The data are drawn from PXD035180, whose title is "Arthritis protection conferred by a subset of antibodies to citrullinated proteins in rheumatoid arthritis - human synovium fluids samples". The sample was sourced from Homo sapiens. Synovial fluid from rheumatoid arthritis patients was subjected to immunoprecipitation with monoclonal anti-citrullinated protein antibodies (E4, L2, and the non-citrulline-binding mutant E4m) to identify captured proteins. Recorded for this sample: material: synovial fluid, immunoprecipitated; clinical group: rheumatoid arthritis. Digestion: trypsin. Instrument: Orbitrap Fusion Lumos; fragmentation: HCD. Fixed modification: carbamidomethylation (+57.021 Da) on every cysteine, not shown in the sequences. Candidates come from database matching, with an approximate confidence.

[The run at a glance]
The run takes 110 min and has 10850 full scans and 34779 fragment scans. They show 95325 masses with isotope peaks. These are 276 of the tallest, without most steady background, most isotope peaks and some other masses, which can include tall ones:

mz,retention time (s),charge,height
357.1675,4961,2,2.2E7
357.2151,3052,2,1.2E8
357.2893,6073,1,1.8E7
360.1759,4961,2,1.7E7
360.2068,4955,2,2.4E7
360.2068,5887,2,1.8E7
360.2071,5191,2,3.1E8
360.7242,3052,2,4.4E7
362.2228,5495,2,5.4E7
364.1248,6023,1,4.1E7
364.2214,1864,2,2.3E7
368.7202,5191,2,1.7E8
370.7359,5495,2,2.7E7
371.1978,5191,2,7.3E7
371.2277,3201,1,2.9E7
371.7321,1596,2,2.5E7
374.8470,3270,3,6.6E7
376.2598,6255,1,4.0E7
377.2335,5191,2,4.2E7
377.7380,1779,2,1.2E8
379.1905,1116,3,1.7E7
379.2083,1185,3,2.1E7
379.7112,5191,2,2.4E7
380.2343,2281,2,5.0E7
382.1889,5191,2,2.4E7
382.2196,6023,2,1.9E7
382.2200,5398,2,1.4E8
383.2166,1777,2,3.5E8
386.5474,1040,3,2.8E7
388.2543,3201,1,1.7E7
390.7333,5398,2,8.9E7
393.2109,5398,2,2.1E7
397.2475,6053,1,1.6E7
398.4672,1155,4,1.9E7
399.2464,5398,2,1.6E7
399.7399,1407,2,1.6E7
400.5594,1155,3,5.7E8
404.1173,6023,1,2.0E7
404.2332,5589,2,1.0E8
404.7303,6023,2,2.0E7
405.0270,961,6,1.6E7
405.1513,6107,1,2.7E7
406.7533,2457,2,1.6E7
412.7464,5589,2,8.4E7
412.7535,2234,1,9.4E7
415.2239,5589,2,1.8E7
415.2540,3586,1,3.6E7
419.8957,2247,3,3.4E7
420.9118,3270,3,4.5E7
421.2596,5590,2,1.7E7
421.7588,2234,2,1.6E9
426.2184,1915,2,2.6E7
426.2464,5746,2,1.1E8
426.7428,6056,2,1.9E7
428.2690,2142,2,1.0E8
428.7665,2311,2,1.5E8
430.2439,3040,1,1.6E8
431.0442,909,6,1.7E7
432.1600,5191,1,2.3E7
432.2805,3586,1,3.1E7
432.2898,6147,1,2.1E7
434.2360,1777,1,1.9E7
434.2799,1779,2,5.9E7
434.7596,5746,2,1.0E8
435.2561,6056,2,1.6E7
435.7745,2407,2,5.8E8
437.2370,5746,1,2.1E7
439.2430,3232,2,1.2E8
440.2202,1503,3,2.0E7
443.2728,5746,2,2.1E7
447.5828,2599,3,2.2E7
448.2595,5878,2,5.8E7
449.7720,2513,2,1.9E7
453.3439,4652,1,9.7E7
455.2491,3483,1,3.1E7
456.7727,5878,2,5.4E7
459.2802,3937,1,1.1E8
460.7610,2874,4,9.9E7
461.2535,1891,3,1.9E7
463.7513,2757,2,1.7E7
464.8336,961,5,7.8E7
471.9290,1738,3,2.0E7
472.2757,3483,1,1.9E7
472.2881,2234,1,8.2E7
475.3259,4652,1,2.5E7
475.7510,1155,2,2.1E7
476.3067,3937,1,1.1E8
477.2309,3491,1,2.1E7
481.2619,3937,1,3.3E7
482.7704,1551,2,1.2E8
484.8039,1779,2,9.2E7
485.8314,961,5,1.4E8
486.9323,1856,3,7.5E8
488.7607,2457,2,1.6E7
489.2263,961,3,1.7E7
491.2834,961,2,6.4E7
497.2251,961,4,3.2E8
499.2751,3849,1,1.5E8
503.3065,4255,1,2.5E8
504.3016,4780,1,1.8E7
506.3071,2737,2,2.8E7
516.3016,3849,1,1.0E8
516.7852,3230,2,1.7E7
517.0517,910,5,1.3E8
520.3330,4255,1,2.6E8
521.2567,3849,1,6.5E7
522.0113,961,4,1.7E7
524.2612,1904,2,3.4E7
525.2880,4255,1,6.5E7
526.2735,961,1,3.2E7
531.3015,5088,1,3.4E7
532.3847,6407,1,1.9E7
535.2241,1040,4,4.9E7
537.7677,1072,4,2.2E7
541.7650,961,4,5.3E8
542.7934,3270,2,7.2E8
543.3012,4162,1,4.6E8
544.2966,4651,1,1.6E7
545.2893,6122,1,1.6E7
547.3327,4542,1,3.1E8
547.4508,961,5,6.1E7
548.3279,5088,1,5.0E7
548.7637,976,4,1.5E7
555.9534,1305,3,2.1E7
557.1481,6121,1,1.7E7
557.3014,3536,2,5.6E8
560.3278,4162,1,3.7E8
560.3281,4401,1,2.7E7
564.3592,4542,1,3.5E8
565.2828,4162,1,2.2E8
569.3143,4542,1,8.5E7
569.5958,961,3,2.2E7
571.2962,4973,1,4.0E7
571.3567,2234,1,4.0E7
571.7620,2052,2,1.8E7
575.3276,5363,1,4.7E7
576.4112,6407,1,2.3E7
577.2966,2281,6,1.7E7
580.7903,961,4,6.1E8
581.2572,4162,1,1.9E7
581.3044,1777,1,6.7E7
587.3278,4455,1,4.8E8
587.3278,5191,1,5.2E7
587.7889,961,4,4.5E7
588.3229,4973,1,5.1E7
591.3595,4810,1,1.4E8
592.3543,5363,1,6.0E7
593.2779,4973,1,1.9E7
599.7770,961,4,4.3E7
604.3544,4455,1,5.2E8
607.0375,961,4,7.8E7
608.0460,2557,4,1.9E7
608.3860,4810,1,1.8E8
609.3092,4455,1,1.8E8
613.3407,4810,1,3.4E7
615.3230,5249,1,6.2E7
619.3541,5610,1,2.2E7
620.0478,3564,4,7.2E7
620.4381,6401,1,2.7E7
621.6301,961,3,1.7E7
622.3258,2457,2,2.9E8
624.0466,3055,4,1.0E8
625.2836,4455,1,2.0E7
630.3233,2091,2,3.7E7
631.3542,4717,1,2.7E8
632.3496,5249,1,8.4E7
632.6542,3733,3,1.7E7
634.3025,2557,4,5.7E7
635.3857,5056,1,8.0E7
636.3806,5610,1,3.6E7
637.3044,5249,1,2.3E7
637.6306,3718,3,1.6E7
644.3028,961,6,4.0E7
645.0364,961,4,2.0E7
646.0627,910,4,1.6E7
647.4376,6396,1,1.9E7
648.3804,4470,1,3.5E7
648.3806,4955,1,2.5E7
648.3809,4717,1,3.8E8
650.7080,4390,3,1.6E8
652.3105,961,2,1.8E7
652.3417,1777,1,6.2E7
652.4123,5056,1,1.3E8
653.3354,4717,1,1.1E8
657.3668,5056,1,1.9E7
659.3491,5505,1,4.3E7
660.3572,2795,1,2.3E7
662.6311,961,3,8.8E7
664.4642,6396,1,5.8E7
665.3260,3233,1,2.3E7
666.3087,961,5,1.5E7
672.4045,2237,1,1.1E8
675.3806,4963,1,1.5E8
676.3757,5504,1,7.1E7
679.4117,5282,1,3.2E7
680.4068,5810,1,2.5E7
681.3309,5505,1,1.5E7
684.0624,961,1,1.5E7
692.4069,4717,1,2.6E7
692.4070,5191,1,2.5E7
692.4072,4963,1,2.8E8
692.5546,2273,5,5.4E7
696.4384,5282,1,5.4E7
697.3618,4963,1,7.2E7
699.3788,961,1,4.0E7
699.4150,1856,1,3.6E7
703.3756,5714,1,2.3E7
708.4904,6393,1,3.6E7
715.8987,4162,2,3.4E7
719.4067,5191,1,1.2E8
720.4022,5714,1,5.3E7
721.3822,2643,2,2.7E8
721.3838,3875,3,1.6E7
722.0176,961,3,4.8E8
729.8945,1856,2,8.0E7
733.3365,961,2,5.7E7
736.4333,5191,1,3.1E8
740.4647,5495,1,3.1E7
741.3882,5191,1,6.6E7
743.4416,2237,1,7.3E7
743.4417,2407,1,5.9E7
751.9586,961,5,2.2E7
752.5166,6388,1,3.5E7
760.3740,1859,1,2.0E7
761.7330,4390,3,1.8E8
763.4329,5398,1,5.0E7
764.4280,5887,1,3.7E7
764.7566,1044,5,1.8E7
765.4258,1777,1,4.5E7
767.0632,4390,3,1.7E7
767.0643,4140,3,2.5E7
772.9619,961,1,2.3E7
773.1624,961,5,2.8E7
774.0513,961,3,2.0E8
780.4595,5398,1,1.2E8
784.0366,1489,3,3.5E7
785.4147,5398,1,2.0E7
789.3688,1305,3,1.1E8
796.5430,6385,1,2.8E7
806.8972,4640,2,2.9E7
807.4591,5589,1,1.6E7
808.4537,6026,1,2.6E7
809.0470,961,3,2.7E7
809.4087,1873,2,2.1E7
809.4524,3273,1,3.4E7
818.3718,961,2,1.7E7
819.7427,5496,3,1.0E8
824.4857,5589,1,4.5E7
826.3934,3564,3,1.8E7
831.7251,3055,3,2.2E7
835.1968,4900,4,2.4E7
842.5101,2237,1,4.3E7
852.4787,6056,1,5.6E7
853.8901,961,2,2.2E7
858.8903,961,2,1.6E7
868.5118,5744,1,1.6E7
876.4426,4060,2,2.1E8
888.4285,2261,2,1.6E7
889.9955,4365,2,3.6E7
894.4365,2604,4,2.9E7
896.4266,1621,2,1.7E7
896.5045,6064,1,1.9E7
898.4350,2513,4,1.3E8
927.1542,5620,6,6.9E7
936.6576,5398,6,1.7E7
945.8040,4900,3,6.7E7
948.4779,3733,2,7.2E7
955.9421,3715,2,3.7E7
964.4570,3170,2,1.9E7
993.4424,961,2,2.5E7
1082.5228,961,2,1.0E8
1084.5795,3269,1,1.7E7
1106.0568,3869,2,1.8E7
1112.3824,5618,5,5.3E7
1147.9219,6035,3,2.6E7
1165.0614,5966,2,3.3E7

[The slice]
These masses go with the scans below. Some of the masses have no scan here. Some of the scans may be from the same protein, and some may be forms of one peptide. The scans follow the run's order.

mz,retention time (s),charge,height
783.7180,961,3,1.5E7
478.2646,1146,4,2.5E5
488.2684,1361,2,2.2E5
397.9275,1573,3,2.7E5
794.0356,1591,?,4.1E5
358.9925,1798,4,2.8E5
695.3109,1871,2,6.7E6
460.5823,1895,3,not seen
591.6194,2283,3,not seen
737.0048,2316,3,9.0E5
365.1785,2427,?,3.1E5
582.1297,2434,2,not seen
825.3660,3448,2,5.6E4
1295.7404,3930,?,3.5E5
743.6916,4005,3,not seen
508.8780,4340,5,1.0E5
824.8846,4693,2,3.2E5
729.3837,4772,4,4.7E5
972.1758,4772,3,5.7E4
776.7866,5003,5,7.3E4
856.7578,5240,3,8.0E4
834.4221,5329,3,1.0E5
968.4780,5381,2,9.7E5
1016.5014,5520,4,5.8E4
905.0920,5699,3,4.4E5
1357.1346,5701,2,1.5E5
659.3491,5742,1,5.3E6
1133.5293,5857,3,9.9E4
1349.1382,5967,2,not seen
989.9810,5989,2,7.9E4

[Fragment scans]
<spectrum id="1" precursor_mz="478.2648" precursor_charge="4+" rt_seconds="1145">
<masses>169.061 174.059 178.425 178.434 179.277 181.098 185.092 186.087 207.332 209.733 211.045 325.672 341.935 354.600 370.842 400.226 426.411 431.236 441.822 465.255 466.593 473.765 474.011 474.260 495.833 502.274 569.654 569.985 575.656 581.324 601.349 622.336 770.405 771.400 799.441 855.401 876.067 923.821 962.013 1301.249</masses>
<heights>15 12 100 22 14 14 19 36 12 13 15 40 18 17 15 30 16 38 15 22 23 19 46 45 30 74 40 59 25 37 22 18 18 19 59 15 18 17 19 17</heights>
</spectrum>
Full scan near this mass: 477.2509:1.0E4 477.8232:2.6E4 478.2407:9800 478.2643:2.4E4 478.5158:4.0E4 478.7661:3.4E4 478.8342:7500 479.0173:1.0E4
Fragment assignments: b(2)-NH3 at 169.061, b(2) at 186.087, b(6)(2+) at 325.672, y(7)(2+) at 400.226, y(3) at 431.236, internal-QKAH at 465.255, y(12)(3+) at 466.593, parent-H2O(4+) at 473.765, parent-NH3(4+) at 474.011, parent-NH3(4+) isotope at 474.260, y(4) at 502.274, y(15)(3+) at 575.656, y(10)(2+) at 581.324, y(5) at 601.349, y(11)-NH3(2+) at 622.336, y(7) at 799.441
Proposed peptides:
1) GQQKAHVSFKPTVAQQR - 99%

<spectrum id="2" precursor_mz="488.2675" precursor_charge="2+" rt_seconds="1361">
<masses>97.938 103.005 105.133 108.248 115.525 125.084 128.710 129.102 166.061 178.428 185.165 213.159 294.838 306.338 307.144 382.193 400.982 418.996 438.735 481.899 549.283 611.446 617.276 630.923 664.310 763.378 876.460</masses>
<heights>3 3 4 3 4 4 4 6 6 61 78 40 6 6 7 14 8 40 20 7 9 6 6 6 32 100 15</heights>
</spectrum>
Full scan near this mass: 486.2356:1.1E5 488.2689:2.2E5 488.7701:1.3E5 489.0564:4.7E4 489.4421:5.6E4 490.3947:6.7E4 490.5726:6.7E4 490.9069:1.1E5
Fragment assignments: y(1)-H2O at 129.102, a(2) at 185.165, b(2) at 213.159, y(2) at 307.144, y(6)(2+) at 382.193, y(7)(2+) at 438.735, y(4) at 549.283, y(5) at 664.310, y(6) at 763.378, y(7) at 876.460
Proposed peptides:
1) VLVDNKCK - 99%

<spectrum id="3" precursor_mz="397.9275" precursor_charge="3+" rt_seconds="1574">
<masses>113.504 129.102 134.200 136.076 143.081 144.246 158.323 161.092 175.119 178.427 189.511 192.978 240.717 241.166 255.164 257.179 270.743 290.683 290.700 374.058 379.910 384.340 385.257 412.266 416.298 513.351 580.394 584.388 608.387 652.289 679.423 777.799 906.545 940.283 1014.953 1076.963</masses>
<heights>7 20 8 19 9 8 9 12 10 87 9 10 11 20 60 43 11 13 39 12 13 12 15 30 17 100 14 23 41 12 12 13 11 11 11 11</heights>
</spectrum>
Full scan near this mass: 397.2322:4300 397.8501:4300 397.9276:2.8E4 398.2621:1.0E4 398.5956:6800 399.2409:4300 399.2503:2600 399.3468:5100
Fragment assignments: y(1)-H2O at 129.102, b(2) at 143.081, b(5)(2+) at 255.164, y(4)(2+) at 257.179, b(4) at 412.266, y(3) at 416.298, y(4) at 513.351, a(6) at 580.394, y(5) at 584.388, b(6) at 608.387, b(7) at 679.423
Proposed peptides:
1) AARLPVAPLRK - 99%

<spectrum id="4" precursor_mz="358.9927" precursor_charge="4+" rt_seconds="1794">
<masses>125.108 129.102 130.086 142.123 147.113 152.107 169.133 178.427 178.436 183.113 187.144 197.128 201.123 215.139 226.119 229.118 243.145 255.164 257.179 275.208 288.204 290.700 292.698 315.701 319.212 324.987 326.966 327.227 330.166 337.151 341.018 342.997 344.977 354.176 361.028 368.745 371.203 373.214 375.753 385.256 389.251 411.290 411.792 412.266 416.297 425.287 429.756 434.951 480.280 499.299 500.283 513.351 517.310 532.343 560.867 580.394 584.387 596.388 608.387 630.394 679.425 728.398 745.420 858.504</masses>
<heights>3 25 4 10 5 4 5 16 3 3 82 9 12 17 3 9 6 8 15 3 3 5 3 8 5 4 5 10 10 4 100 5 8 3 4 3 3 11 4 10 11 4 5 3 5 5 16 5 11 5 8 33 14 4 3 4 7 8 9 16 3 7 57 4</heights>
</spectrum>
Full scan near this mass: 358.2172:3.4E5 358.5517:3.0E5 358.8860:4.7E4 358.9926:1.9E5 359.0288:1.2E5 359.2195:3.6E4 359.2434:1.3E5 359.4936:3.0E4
Compared with scan 3, this peptide measures about 241.18 Da heavier. Recurring here: scan 3's y(3), y(4), y(4)(2+) and y(5). Shifted by that mass, divided by the ion's charge: that scan's b(5)(2+) to 375.753 (b(7)(2+) here).
Fragment assignments: y(1)-H2O at 129.102, y(1)-NH3 at 130.086, y(1) at 147.113, y(4)(2+) at 257.179, y(5)(2+) at 292.698, b(6)(2+) at 327.227, b(7)(2+) at 375.753, y(3) at 416.297, b(8)(2+) at 425.287, y(4) at 513.351, y(10)(2+) at 560.867, y(5) at 584.387, y(11)(2+) at 596.388
Proposed peptides:
1) LKAARLPVAPLRK - 90%
Probable co-eluting peptide: LTLDIQNKK (3+, m/z 358.22): b(2) at 215.139, y(2) at 275.208, y(3) at 389.251, y(4) at 517.310, y(5) at 630.394, y(6) at 745.420, y(7) at 858.504

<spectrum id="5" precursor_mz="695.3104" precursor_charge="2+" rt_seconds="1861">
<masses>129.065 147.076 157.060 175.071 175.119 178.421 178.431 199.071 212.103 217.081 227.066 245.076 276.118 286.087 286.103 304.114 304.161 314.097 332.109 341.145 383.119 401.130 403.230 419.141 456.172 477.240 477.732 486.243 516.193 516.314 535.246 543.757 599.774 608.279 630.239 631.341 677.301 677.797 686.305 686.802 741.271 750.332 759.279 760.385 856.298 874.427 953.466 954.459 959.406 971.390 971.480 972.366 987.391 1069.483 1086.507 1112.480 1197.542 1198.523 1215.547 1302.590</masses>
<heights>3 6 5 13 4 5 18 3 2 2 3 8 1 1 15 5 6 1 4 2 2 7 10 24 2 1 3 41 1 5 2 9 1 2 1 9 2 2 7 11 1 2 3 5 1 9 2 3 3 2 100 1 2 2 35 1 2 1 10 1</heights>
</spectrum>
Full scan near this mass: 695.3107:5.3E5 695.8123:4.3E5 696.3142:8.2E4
Fragment assignments: a(2) at 147.076, b(2)-H2O at 157.060, b(2) at 175.071, y(1) at 175.119, internal-SE-H2O at 199.071, internal-PN at 212.103, internal-SE at 217.081, internal-ED-H2O at 227.066, internal-ED at 245.076, a(3) at 276.118, b(3)-H2O at 286.103, b(3) at 304.114, y(2) at 304.161, internal-SED-H2O at 314.097, internal-SED at 332.109, internal-PNE at 341.145, b(4)-H2O at 401.130, y(3) at 403.230, b(4) at 419.141, internal-EDPN at 456.172, y(8)-H2O(2+) at 477.240, y(8)-NH3(2+) at 477.732, y(8)(2+) at 486.243, b(5) at 516.193, y(4) at 516.314, y(9)-NH3(2+) at 535.246, y(9)(2+) at 543.757, y(10)(2+) at 608.279, b(6) at 630.239, y(5) at 631.341, parent-H2O(2+) at 686.305, parent-NH3(2+) at 686.802, b(7)-H2O at 741.271, b(7) at 759.279, y(6) at 760.385, b(8)-H2O at 856.298, y(7) at 874.427, y(8)-H2O at 953.466, y(8)-NH3 at 954.459, y(8) at 971.480, b(9) at 987.391, y(9)-NH3 at 1069.483, y(9) at 1086.507, y(10)-H2O at 1197.542, y(10)-NH3 at 1198.523, y(10) at 1215.547, y(11) at 1302.590
Proposed peptides:
1) SSEDPNEDIVER - 99%

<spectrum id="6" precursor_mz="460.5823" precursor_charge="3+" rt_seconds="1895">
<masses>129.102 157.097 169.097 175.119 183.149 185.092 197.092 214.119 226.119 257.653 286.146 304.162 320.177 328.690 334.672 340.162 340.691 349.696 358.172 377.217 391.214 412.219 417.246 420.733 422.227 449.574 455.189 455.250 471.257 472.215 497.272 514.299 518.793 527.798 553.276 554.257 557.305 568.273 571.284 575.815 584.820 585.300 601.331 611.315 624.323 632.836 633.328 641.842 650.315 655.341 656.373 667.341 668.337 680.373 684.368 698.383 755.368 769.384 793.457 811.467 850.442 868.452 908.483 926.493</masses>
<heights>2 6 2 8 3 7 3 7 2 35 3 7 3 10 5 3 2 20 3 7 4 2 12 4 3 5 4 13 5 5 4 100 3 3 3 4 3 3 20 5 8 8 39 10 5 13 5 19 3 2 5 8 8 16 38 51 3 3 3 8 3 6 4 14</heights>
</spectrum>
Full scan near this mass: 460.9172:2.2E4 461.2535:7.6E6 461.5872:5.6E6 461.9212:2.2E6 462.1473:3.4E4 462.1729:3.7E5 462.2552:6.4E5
Fragment assignments: internal-PS-CO at 157.097, y(1) at 175.119, internal-PS at 185.092, y(4)(2+) at 257.653, y(2) at 304.162, y(6)-H2O(2+) at 340.691, y(6)(2+) at 349.696, y(4)-NH3 at 497.272, y(4) at 514.299, a(5) at 557.305, b(5)-NH3 at 568.273, b(5) at 585.300, y(5) at 601.331, y(6)-H2O at 680.373, y(6) at 698.383
Proposed peptides:
1) EVEARPPSLPER - 45%
2) EVEARPPLSPER - 30%
The order of two neighbouring residues is in doubt.
Probable co-eluting peptide: VNNKDLPSPIER (3+, m/z 461.25): b(2) at 214.119, y(3) at 417.246, b(5) at 571.284, b(6) at 684.368, y(7) at 811.467, b(8) at 868.452, y(8) at 926.493

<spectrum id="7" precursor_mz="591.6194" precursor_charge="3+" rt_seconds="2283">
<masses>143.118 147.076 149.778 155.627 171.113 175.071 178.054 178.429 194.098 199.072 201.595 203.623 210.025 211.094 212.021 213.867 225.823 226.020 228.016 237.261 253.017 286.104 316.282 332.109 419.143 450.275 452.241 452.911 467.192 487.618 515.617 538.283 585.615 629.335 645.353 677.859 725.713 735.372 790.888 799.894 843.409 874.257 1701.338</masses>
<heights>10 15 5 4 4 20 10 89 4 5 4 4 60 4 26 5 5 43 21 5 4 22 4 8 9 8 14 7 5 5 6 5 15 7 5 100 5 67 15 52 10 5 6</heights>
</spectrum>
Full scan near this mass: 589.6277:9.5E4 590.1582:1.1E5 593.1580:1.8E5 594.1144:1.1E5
Relative to scan 5, this peptide measures about 383.23 Da heavier. The peaks in common include scan 5's b(2) and b(4). Moved by the same mass, divided by the ion's charge: scan 5's y(8)(2+) to 677.859 (y(11)(2+) here), y(9)(2+) to 735.372 (y(12)(2+) here), y(10)(2+) to 799.894 (y(13)(2+) here).
Fragment assignments: a(2) at 147.076, b(2) at 175.071, b(3)-H2O at 286.104, internal-SED at 332.109, b(4) at 419.143, y(7)(2+) at 450.275, parent-H2O(3+) at 585.615, y(10)(2+) at 629.335, y(11)(2+) at 677.859, y(12)(2+) at 735.372, y(13)-H2O(2+) at 790.888, y(13)(2+) at 799.894, y(14)(2+) at 843.409
Proposed peptides:
1) SSEDPNEDIVERNIR - 90%

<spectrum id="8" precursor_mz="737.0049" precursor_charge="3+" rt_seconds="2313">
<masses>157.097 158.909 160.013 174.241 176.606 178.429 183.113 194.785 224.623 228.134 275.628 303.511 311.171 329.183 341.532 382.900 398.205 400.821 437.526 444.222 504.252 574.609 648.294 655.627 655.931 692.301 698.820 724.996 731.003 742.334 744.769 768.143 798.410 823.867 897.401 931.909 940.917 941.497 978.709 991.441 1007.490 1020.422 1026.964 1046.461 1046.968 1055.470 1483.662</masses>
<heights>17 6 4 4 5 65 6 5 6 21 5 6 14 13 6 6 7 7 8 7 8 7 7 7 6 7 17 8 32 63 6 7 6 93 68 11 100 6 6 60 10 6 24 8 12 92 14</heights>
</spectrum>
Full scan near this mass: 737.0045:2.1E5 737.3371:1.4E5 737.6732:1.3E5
Fragment assignments: b(2) at 157.097, b(3) at 228.134, b(4)-H2O at 311.171, b(4) at 329.183, b(5)-H2O at 398.205, y(9)(2+) at 504.252, y(11)(2+) at 648.294, y(12)(2+) at 698.820, parent-H2O(3+) at 731.003, y(13)(2+) at 742.334, y(14)(2+) at 823.867, y(15)(2+) at 897.401, y(16)-H2O(2+) at 931.909, y(16)(2+) at 940.917, y(17)(2+) at 991.441, y(9) at 1007.490, y(18)(2+) at 1026.964, y(19)-H2O(2+) at 1046.461, y(19)-H2O(2+) isotope at 1046.968, y(19)(2+) at 1055.470, y(13) at 1483.662
Proposed peptides:
1) VGATSFYSTCQSNGKWSNSK - 99%

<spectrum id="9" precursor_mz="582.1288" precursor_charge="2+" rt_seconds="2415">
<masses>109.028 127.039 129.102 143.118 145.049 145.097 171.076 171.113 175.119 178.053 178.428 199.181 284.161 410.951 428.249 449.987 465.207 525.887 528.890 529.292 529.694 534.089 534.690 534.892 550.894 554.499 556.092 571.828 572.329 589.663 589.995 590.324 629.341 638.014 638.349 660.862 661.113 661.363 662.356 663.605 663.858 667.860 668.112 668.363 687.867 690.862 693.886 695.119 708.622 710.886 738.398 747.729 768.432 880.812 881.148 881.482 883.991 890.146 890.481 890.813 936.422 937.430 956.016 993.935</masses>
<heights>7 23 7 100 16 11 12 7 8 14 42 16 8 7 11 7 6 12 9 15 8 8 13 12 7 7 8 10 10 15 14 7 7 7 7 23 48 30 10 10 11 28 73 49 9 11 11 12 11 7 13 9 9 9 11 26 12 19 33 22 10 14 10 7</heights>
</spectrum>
Fragment assignments: none made
Proposed peptides: no reliable match

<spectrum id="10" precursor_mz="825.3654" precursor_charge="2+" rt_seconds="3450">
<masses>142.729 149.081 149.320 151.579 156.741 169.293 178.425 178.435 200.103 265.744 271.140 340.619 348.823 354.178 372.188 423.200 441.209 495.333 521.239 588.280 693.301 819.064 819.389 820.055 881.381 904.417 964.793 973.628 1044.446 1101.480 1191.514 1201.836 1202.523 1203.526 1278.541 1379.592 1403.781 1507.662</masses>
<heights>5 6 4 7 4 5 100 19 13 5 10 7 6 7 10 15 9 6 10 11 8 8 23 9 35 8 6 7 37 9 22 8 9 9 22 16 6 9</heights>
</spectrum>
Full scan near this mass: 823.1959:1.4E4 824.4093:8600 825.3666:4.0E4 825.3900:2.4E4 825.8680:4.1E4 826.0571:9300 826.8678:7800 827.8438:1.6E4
Fragment assignments: b(2) at 200.103, b(3) at 271.140, b(4)-H2O at 354.178, b(4) at 372.188, b(5)-H2O at 441.209, b(6)-H2O at 588.280, y(6) at 693.301, y(8) at 881.381, y(9) at 1044.446, y(10) at 1191.514, y(11) at 1278.541, y(12) at 1379.592, y(14) at 1507.662
Proposed peptides:
1) [Carbamyl]-VGATSFYSTCQSNGK - 85%

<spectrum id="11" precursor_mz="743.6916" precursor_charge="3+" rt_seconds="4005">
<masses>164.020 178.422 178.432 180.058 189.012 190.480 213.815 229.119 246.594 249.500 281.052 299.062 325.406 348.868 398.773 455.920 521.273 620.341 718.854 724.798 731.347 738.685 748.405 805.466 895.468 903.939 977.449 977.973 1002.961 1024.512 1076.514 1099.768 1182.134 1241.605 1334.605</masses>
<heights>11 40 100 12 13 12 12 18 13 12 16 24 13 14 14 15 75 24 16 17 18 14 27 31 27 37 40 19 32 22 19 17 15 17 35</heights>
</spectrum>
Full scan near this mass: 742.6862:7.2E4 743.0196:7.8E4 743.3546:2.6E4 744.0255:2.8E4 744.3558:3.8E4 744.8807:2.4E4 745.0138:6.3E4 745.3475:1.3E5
Fragment assignments: y(4) at 521.273, y(5) at 620.341, y(6) at 748.405, y(7) at 895.468, b(9) at 977.449, y(8) at 1024.512, b(10) at 1076.514, b(12) at 1334.605
Proposed peptides:
1) [Carbamyl]-SSNNPHSPIVEEFQVPYNK - 30%

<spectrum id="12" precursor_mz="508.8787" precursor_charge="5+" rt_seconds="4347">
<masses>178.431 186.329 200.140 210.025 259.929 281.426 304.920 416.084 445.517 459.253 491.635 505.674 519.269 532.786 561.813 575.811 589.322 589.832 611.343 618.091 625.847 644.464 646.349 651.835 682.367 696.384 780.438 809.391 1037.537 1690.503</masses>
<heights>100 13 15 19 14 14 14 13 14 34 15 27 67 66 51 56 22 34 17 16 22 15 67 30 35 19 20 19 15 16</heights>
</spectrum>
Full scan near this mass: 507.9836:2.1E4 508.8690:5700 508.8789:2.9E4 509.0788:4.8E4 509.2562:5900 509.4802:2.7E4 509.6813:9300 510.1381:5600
Fragment assignments: y(7)(2+) at 459.253, b(9)(2+) at 519.269, y(8)(2+) at 532.786, b(10)(2+) at 575.811, y(10)(2+) at 646.349, b(12)(2+) at 682.367, y(6) at 780.438, b(9) at 1037.537
Proposed peptides:
1) TKLEEHLEGIVNIFHQYSVRK - 90%

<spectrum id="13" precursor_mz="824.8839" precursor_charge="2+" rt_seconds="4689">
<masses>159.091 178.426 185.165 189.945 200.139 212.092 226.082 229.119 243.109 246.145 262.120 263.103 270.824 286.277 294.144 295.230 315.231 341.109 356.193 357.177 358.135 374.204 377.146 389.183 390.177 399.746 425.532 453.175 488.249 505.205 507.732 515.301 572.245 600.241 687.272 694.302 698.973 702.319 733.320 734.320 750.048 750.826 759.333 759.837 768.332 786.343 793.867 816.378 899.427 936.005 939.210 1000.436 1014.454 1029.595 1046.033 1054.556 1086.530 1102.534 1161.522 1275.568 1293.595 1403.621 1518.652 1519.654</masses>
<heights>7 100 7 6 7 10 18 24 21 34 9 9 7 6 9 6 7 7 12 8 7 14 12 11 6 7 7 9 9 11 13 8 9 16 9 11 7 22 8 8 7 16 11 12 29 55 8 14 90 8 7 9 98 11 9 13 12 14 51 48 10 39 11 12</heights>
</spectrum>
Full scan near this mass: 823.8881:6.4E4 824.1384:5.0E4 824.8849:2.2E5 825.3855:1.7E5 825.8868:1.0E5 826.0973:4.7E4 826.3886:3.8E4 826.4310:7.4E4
Fragment assignments: y(2)-NH3 at 229.119, internal-NQ at 243.109, y(2) at 246.145, internal-FN at 262.120, internal-DF at 263.103, y(3)-H2O at 356.193, y(3)-NH3 at 357.177, y(3) at 374.204, internal-DFN at 377.146, internal-FNQ at 390.177, b(4) at 453.175, y(4) at 488.249, internal-DFNQ at 505.205, b(9)(2+) at 507.732, a(5) at 572.245, b(5) at 600.241, b(6) at 687.272, b(12)(2+) at 702.319, y(6)-NH3 at 733.320, b(13)-NH3(2+) at 750.826, b(13)(2+) at 759.333, b(13)(2+) isotope at 759.837, b(7)-H2O at 768.332, b(7) at 786.343, parent-NH3(2+) at 816.378, b(8) at 899.427, b(9) at 1014.454, b(10) at 1161.522, b(11) at 1275.568, b(12) at 1403.621
Proposed peptides:
1) AEDHFSVIDFNQNI - 99%

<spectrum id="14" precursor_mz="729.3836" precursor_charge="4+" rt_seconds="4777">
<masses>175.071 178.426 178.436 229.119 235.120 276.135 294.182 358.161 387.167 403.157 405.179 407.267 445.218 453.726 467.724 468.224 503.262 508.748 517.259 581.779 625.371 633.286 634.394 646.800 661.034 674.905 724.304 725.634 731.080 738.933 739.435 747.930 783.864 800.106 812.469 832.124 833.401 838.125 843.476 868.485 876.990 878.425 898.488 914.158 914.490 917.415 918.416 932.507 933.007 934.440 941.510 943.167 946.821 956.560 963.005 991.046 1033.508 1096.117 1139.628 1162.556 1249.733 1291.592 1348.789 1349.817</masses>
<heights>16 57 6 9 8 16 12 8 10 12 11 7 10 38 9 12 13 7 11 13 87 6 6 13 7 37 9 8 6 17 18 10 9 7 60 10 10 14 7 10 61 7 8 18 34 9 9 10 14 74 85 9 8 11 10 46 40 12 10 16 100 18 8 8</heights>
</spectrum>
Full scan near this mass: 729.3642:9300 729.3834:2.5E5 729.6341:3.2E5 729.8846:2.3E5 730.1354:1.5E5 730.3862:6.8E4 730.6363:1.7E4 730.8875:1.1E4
Fragment assignments: b(2) at 175.071, internal-VE at 229.119, internal-PH at 235.120, internal-FQ at 276.135, y(2) at 294.182, internal-VEE at 358.161, internal-EFQ-H2O at 387.167, b(4) at 403.157, internal-EFQ at 405.179, y(3) at 407.267, b(9)(2+) at 467.724, internal-PYNK at 503.262, b(10)-NH3(2+) at 508.748, b(10)(2+) at 517.259, b(11)(2+) at 581.779, y(10)(2+) at 625.371, y(5) at 634.394, y(16)(3+) at 661.034, y(11)(2+) at 674.905, b(7) at 724.304, y(18)(3+) at 731.080, y(12)(2+) at 738.933, y(12)(2+) isotope at 739.435, b(14)(2+) at 783.864, y(13)(2+) at 812.469, b(15)(2+) at 833.401, y(21)(3+) at 838.125, y(14)-NH3(2+) at 868.485, y(14)(2+) at 876.990, y(23)(3+) at 914.158, y(23)(3+) isotope at 914.490, b(9)-NH3 at 917.415, b(9)-NH3 isotope at 918.416, y(15)-H2O(2+) at 932.507, y(15)-NH3(2+) at 933.007, b(9) at 934.440, y(15)(2+) at 941.510, y(24)(3+) at 943.167, y(16)(2+) at 991.046, b(10) at 1033.508, y(18)(2+) at 1096.117, y(19)(2+) at 1139.628, b(11) at 1162.556, y(10) at 1249.733, b(12) at 1291.592
Proposed peptides:
1) SSNNPHSPIVEEFQVPYNKLQVIFK - 99%

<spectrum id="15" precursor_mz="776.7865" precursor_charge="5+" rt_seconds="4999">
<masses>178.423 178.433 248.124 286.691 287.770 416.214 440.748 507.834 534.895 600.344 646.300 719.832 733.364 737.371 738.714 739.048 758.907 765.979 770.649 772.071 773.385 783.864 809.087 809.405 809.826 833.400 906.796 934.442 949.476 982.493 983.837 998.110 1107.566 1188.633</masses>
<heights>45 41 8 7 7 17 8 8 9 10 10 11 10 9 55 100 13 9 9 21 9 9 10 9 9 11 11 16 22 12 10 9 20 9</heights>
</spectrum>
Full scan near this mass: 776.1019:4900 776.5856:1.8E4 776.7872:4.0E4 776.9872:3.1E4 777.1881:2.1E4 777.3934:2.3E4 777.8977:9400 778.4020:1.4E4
Fragment assignments: b(12)(2+) at 646.300, b(13)(2+) at 719.832, y(18)(3+) at 738.714, y(18)(3+) isotope at 739.048, b(14)(2+) at 783.864, b(15)(2+) at 833.400, b(9) at 934.442, y(23)(3+) at 949.476, y(24)(3+) at 982.493, y(18)(2+) at 1107.566
Proposed peptides:
1) SSNNPHSPIVEEFQVPYNKLQVIFKSDFSNEER as its M+1 isotope - 60%

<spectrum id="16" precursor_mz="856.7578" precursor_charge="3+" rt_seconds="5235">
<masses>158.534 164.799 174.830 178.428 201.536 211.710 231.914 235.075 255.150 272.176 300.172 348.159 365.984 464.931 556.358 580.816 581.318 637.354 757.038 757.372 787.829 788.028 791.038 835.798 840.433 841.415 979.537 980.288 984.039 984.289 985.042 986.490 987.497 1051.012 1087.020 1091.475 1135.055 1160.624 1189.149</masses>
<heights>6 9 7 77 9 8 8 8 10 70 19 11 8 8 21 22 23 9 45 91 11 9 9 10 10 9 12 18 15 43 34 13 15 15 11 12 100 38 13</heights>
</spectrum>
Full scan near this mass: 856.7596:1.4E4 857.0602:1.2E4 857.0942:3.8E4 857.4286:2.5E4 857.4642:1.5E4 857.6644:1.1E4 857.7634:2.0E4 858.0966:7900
Fragment assignments: a(2) at 272.176, b(2) at 300.172, y(5) at 556.358, y(10)(2+) at 580.816, y(10)(2+) isotope at 581.318, y(11)(2+) at 637.354, y(20)(3+) at 757.038, y(20)(3+) isotope at 757.372, y(15)(2+) at 840.433, y(17)(2+) at 986.490, y(18)(2+) at 1051.012, y(20)(2+) at 1135.055, y(10) at 1160.624
Proposed peptides:
1) WLPAEYEDGFSLPYGWTPGVKR - 90%

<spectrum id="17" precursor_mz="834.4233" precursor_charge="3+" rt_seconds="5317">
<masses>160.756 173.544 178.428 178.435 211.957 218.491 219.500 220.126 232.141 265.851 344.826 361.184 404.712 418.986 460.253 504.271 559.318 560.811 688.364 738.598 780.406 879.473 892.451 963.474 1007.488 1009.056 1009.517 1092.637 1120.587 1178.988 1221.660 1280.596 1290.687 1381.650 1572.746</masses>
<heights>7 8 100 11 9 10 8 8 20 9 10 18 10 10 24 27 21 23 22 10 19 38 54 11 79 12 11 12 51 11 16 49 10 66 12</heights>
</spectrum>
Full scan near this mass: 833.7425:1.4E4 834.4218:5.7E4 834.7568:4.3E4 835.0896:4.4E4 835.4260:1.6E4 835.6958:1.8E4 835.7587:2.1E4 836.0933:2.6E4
Fragment assignments: y(2) at 232.141, y(3) at 361.184, y(4) at 460.253, b(8)(2+) at 504.271, y(5) at 559.318, b(9)(2+) at 560.811, y(6) at 688.364, b(6) at 780.406, b(7) at 879.473, y(8) at 892.451, y(9) at 1007.488, b(10) at 1221.660, y(11) at 1280.596, y(12) at 1381.650
Proposed peptides:
1) YVFRDVVQITCLDGFEVVEGR - 99%

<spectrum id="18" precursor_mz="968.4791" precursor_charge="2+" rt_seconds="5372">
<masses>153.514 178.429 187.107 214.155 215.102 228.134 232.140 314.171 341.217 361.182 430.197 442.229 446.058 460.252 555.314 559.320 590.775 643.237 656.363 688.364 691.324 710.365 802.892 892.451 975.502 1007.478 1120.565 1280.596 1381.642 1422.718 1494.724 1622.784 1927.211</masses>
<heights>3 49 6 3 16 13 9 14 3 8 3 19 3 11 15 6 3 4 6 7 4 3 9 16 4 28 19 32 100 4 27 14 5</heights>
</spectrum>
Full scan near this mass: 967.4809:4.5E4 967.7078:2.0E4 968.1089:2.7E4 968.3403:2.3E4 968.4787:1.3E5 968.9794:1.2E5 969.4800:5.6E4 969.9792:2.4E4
Against scan 17, this peptide measures about 565.30 Da lighter. Shared peaks include that scan's y(3), y(4), y(5), y(6), y(8), y(9), y(11) and y(12). Moved by the same mass: scan 17's b(6) to 215.102 (b(2) here), b(7) to 314.171 (b(3) here), b(10) to 656.363 (b(6) here).
Fragment assignments: a(2) at 187.107, b(2) at 215.102, internal-VQ at 228.134, y(2) at 232.140, b(3) at 314.171, internal-VQI at 341.217, y(3) at 361.182, b(4) at 442.229, y(4) at 460.252, b(5) at 555.314, y(5) at 559.320, b(6) at 656.363, y(6) at 688.364, y(12)(2+) at 691.324, y(14)-H2O(2+) at 802.892, y(8) at 892.451, y(9) at 1007.478, y(10) at 1120.565, y(11) at 1280.596, y(12) at 1381.642, y(13) at 1494.724, y(14) at 1622.784
Proposed peptides:
1) DVVQITCLDGFEVVEGR - 99%

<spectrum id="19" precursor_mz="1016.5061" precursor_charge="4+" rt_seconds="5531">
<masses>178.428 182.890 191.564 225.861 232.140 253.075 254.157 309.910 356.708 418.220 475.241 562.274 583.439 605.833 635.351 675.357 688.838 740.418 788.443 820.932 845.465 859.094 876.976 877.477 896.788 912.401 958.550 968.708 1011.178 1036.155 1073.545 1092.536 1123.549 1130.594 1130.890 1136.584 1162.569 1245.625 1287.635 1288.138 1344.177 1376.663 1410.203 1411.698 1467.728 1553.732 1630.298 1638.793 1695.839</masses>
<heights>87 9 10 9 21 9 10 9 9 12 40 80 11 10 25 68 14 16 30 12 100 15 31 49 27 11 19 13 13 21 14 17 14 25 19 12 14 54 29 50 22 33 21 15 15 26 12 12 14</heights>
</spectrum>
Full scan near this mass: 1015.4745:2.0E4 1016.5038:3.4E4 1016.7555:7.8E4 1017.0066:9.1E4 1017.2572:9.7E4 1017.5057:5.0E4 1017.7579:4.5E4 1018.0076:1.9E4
Fragment assignments: y(2) at 232.140, y(3) at 418.220, y(4) at 475.241, y(5) at 562.274, b(12)(2+) at 635.351, y(6) at 675.357, y(13)(2+) at 688.838, b(14)(2+) at 740.418, y(7) at 788.443, y(8) at 845.465, b(16)(2+) at 876.976, b(16)(2+) isotope at 877.477, y(9) at 958.550, b(31)(3+) at 1092.536, y(11) at 1130.594, y(12) at 1245.625, b(24)(2+) at 1287.635, b(24)(2+) isotope at 1288.138, b(25)(2+) at 1344.177, y(13) at 1376.663
Proposed peptides:
1) LKDPVKM[Oxidation]GPTVSPICLPGTSSDYNLMDGDLGLISGWGR - 90%

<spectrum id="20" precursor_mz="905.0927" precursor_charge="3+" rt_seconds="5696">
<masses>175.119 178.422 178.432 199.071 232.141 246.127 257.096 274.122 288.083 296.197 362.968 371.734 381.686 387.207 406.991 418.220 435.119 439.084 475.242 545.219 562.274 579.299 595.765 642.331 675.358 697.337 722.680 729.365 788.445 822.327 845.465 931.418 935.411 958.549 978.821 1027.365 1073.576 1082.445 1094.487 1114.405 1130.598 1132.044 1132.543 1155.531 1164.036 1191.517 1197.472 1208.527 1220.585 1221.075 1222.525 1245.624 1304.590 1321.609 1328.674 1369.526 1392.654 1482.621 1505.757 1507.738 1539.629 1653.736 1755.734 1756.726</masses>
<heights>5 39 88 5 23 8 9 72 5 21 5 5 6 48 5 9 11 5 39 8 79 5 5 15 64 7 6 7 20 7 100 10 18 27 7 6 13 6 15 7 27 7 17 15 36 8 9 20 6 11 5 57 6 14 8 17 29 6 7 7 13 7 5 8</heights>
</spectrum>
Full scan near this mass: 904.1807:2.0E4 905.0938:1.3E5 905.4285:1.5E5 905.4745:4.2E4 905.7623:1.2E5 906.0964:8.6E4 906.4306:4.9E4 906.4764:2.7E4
Against scan 19, this peptide measures about 1349.74 Da lighter. Recurring here: scan 19's y(4), y(5), y(6), y(7), y(8), y(9), y(11) and y(12).
Fragment assignments: y(1) at 175.119, y(2) at 232.141, a(2) at 246.127, b(2) at 274.122, internal-DGD at 288.083, b(3) at 387.207, y(3) at 418.220, internal-M[Oxidation]DGD at 435.119, y(4) at 475.242, internal-PGTSSD at 545.219, y(5) at 562.274, b(6) at 642.331, y(6) at 675.358, b(7) at 729.365, y(7) at 788.445, y(8) at 845.465, b(9) at 931.418, y(9) at 958.549, y(10) at 1073.576, b(10) at 1094.487, y(11) at 1130.598, y(22)-CH4SO(2+) at 1132.044, y(22)-CH4SO(2+) isotope at 1132.543, y(22)-NH3(2+) at 1155.531, y(22)(2+) at 1164.036, b(11) at 1208.527, y(23)(2+) at 1220.585, y(12) at 1245.624, b(12)-NH3 at 1304.590, b(12) at 1321.609, y(13) at 1392.654, y(14) at 1505.757, b(16) at 1755.734, b(16) isotope at 1756.726
Proposed peptides:
1) ICLPGTSSDYNLM[Oxidation]DGDLGLISGWGR - 99%

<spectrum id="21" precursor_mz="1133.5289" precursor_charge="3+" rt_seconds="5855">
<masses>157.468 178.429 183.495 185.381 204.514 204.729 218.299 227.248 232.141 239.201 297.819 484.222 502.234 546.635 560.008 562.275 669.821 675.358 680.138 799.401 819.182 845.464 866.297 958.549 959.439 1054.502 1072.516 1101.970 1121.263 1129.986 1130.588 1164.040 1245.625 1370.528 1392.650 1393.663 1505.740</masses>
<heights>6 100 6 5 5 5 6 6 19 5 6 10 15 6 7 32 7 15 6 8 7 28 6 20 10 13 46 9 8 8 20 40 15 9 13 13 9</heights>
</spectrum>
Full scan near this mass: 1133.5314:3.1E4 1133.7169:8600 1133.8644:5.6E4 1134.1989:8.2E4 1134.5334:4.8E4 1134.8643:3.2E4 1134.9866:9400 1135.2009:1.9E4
Relative to scan 19, this peptide measures about 664.43 Da lighter. Recurring here: scan 19's y(2), y(5), y(6), y(8), y(9), y(11) and y(12).
Fragment assignments: y(2) at 232.141, b(5)-H2O at 484.222, b(5) at 502.234, y(5) at 562.275, y(6) at 675.358, b(8) at 799.401, y(8) at 845.464, y(9) at 958.549, b(9) at 959.439, b(10)-H2O at 1054.502, b(10) at 1072.516, y(11) at 1130.588, y(22)(2+) at 1164.040, y(12) at 1245.625, y(13) at 1392.650, y(13) isotope at 1393.663, y(14) at 1505.740
Proposed peptides:
1) M[Oxidation]GPTVSPICLPGTSSDYNLM[Oxidation]DGDLGLISGWGR - 90%

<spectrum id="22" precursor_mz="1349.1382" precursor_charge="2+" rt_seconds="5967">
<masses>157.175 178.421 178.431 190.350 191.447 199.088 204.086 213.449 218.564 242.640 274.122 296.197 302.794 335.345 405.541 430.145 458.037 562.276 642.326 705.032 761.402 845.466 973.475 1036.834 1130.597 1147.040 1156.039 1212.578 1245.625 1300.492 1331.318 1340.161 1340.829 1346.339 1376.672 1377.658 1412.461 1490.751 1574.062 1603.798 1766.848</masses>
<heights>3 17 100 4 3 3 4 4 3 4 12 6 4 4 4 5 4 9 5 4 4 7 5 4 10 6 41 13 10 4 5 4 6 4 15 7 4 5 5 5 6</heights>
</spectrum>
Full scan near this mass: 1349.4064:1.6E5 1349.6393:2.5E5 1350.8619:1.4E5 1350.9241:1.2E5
Against scan 20, the neutral mass is about 15.99 Da lighter. Recurring here: that scan's b(2), b(6), y(5), y(8), y(11) and y(12). Shifted by that mass, divided by the ion's charge: that scan's y(13) to 1376.672, y(22)(2+) to 1156.039, y(23)(2+) to 1212.578.
Fragment assignments: b(2) at 274.122, y(5) at 562.276, b(6) at 642.326, y(8) at 845.466, y(11) at 1130.597, y(22)-H2O(2+) at 1147.040, y(22)(2+) at 1156.039, y(23)(2+) at 1212.578, y(12) at 1245.625, y(13) at 1376.672, y(15) at 1603.798, y(16) at 1766.848
Proposed peptides:
1) ICLPGTSSDYNLMDGDLGLISGWGR - 90%

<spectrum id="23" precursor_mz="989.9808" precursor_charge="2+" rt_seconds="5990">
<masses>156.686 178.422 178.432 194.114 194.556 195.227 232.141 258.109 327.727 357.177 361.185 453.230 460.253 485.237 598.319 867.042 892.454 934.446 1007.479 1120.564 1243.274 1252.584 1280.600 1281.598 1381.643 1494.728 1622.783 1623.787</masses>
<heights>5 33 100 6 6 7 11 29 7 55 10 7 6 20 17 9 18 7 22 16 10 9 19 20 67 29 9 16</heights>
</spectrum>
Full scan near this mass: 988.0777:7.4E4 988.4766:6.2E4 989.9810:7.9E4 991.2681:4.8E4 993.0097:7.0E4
Relative to scan 18, the neutral mass is about 43.00 Da heavier. Shared peaks include that scan's y(4), y(8), y(9), y(10), y(11), y(12), y(13) and y(14). Moved by the same mass: scan 18's b(2) to 258.109, b(3) to 357.177, b(4) to 485.237, b(5) to 598.319.
Fragment assignments: y(2) at 232.141, b(2) at 258.109, b(3) at 357.177, y(3) at 361.185, y(4) at 460.253, b(4) at 485.237, b(5) at 598.319, y(8) at 892.454, y(9) at 1007.479, y(10) at 1120.564, y(11) at 1280.600, y(11) isotope at 1281.598, y(12) at 1381.643, y(13) at 1494.728, y(14) at 1622.783, y(14) isotope at 1623.787
Proposed peptides:
1) [Carbamyl]-DVVQITCLDGFEVVEGR - 90%

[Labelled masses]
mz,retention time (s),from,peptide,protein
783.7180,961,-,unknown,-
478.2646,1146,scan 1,GQQKAHVSFKPTVAQQR,ITIH2
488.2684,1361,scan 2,VLVDNKCK,JCHAIN
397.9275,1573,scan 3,AARLPVAPLRK,C1S
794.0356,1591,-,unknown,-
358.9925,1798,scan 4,LKAARLPVAPLRK,C1S
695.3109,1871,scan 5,SSEDPNEDIVER,JCHAIN
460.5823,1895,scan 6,EVEARPPSLPER (only a guess),-
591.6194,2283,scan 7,SSEDPNEDIVERNIR,JCHAIN
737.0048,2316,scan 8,VGATSFYSTCQSNGKWSNSK,C1S
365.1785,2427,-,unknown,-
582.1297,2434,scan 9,unknown,-
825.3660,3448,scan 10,[Carbamyl]-VGATSFYSTCQSNGK,C1S
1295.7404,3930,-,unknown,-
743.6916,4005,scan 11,[Carbamyl]-SSNNPHSPIVEEFQVPYNK (only a guess),"C1S, if the peptide is right"
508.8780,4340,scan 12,TKLEEHLEGIVNIFHQYSVRK,S100A12
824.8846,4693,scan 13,AEDHFSVIDFNQNI,ITIH2
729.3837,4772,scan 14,SSNNPHSPIVEEFQVPYNKLQVIFK,C1S
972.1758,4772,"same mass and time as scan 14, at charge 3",SSNNPHSPIVEEFQVPYNKLQVIFK,C1S
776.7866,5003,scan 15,SSNNPHSPIVEEFQVPYNKLQVIFKSDFSNEER as its M+1 isotope (uncertain),"C1S, if the peptide is right"
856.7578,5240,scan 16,WLPAEYEDGFSLPYGWTPGVKR,MPO
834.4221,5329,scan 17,YVFRDVVQITCLDGFEVVEGR,C1S
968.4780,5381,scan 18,DVVQITCLDGFEVVEGR,C1S
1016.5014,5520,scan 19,LKDPVKM[Oxidation]GPTVSPICLPGTSSDYNLMDGDLGLISGWGR,C1S
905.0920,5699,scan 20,ICLPGTSSDYNLM[Oxidation]DGDLGLISGWGR,C1S
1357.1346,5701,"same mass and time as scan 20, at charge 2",ICLPGTSSDYNLM[Oxidation]DGDLGLISGWGR,C1S
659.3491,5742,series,"probably an ethoxylated polymer, in a series with steps of C2H4O",-
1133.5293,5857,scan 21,M[Oxidation]GPTVSPICLPGTSSDYNLM[Oxidation]DGDLGLISGWGR,C1S
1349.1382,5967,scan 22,ICLPGTSSDYNLMDGDLGLISGWGR,C1S
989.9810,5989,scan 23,[Carbamyl]-DVVQITCLDGFEVVEGR,C1S

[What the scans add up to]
- Scans 1 and 13: 2 peptides of Inter-alpha-trypsin inhibitor heavy chain H2 (ITIH2, P19823). These scans cover residues 243-259 and 342-355 of its 946 residues.
- Scans 2, 5 and 7: 3 peptides of Immunoglobulin J chain (JCHAIN, P01591). These scans cover residues 29-36 and 47-61 of its 159 residues.
- Scans 3, 4, 8, 10, 14, 17, 18, 19, 20, 21, 22 and 23: 10 peptides of Complement C1s subcomponent (C1S, P09871). These scans cover residues 87-111, 311-351, 535-572 and 582-594 of its 688 residues. Scans 11 and 15 may belong here too.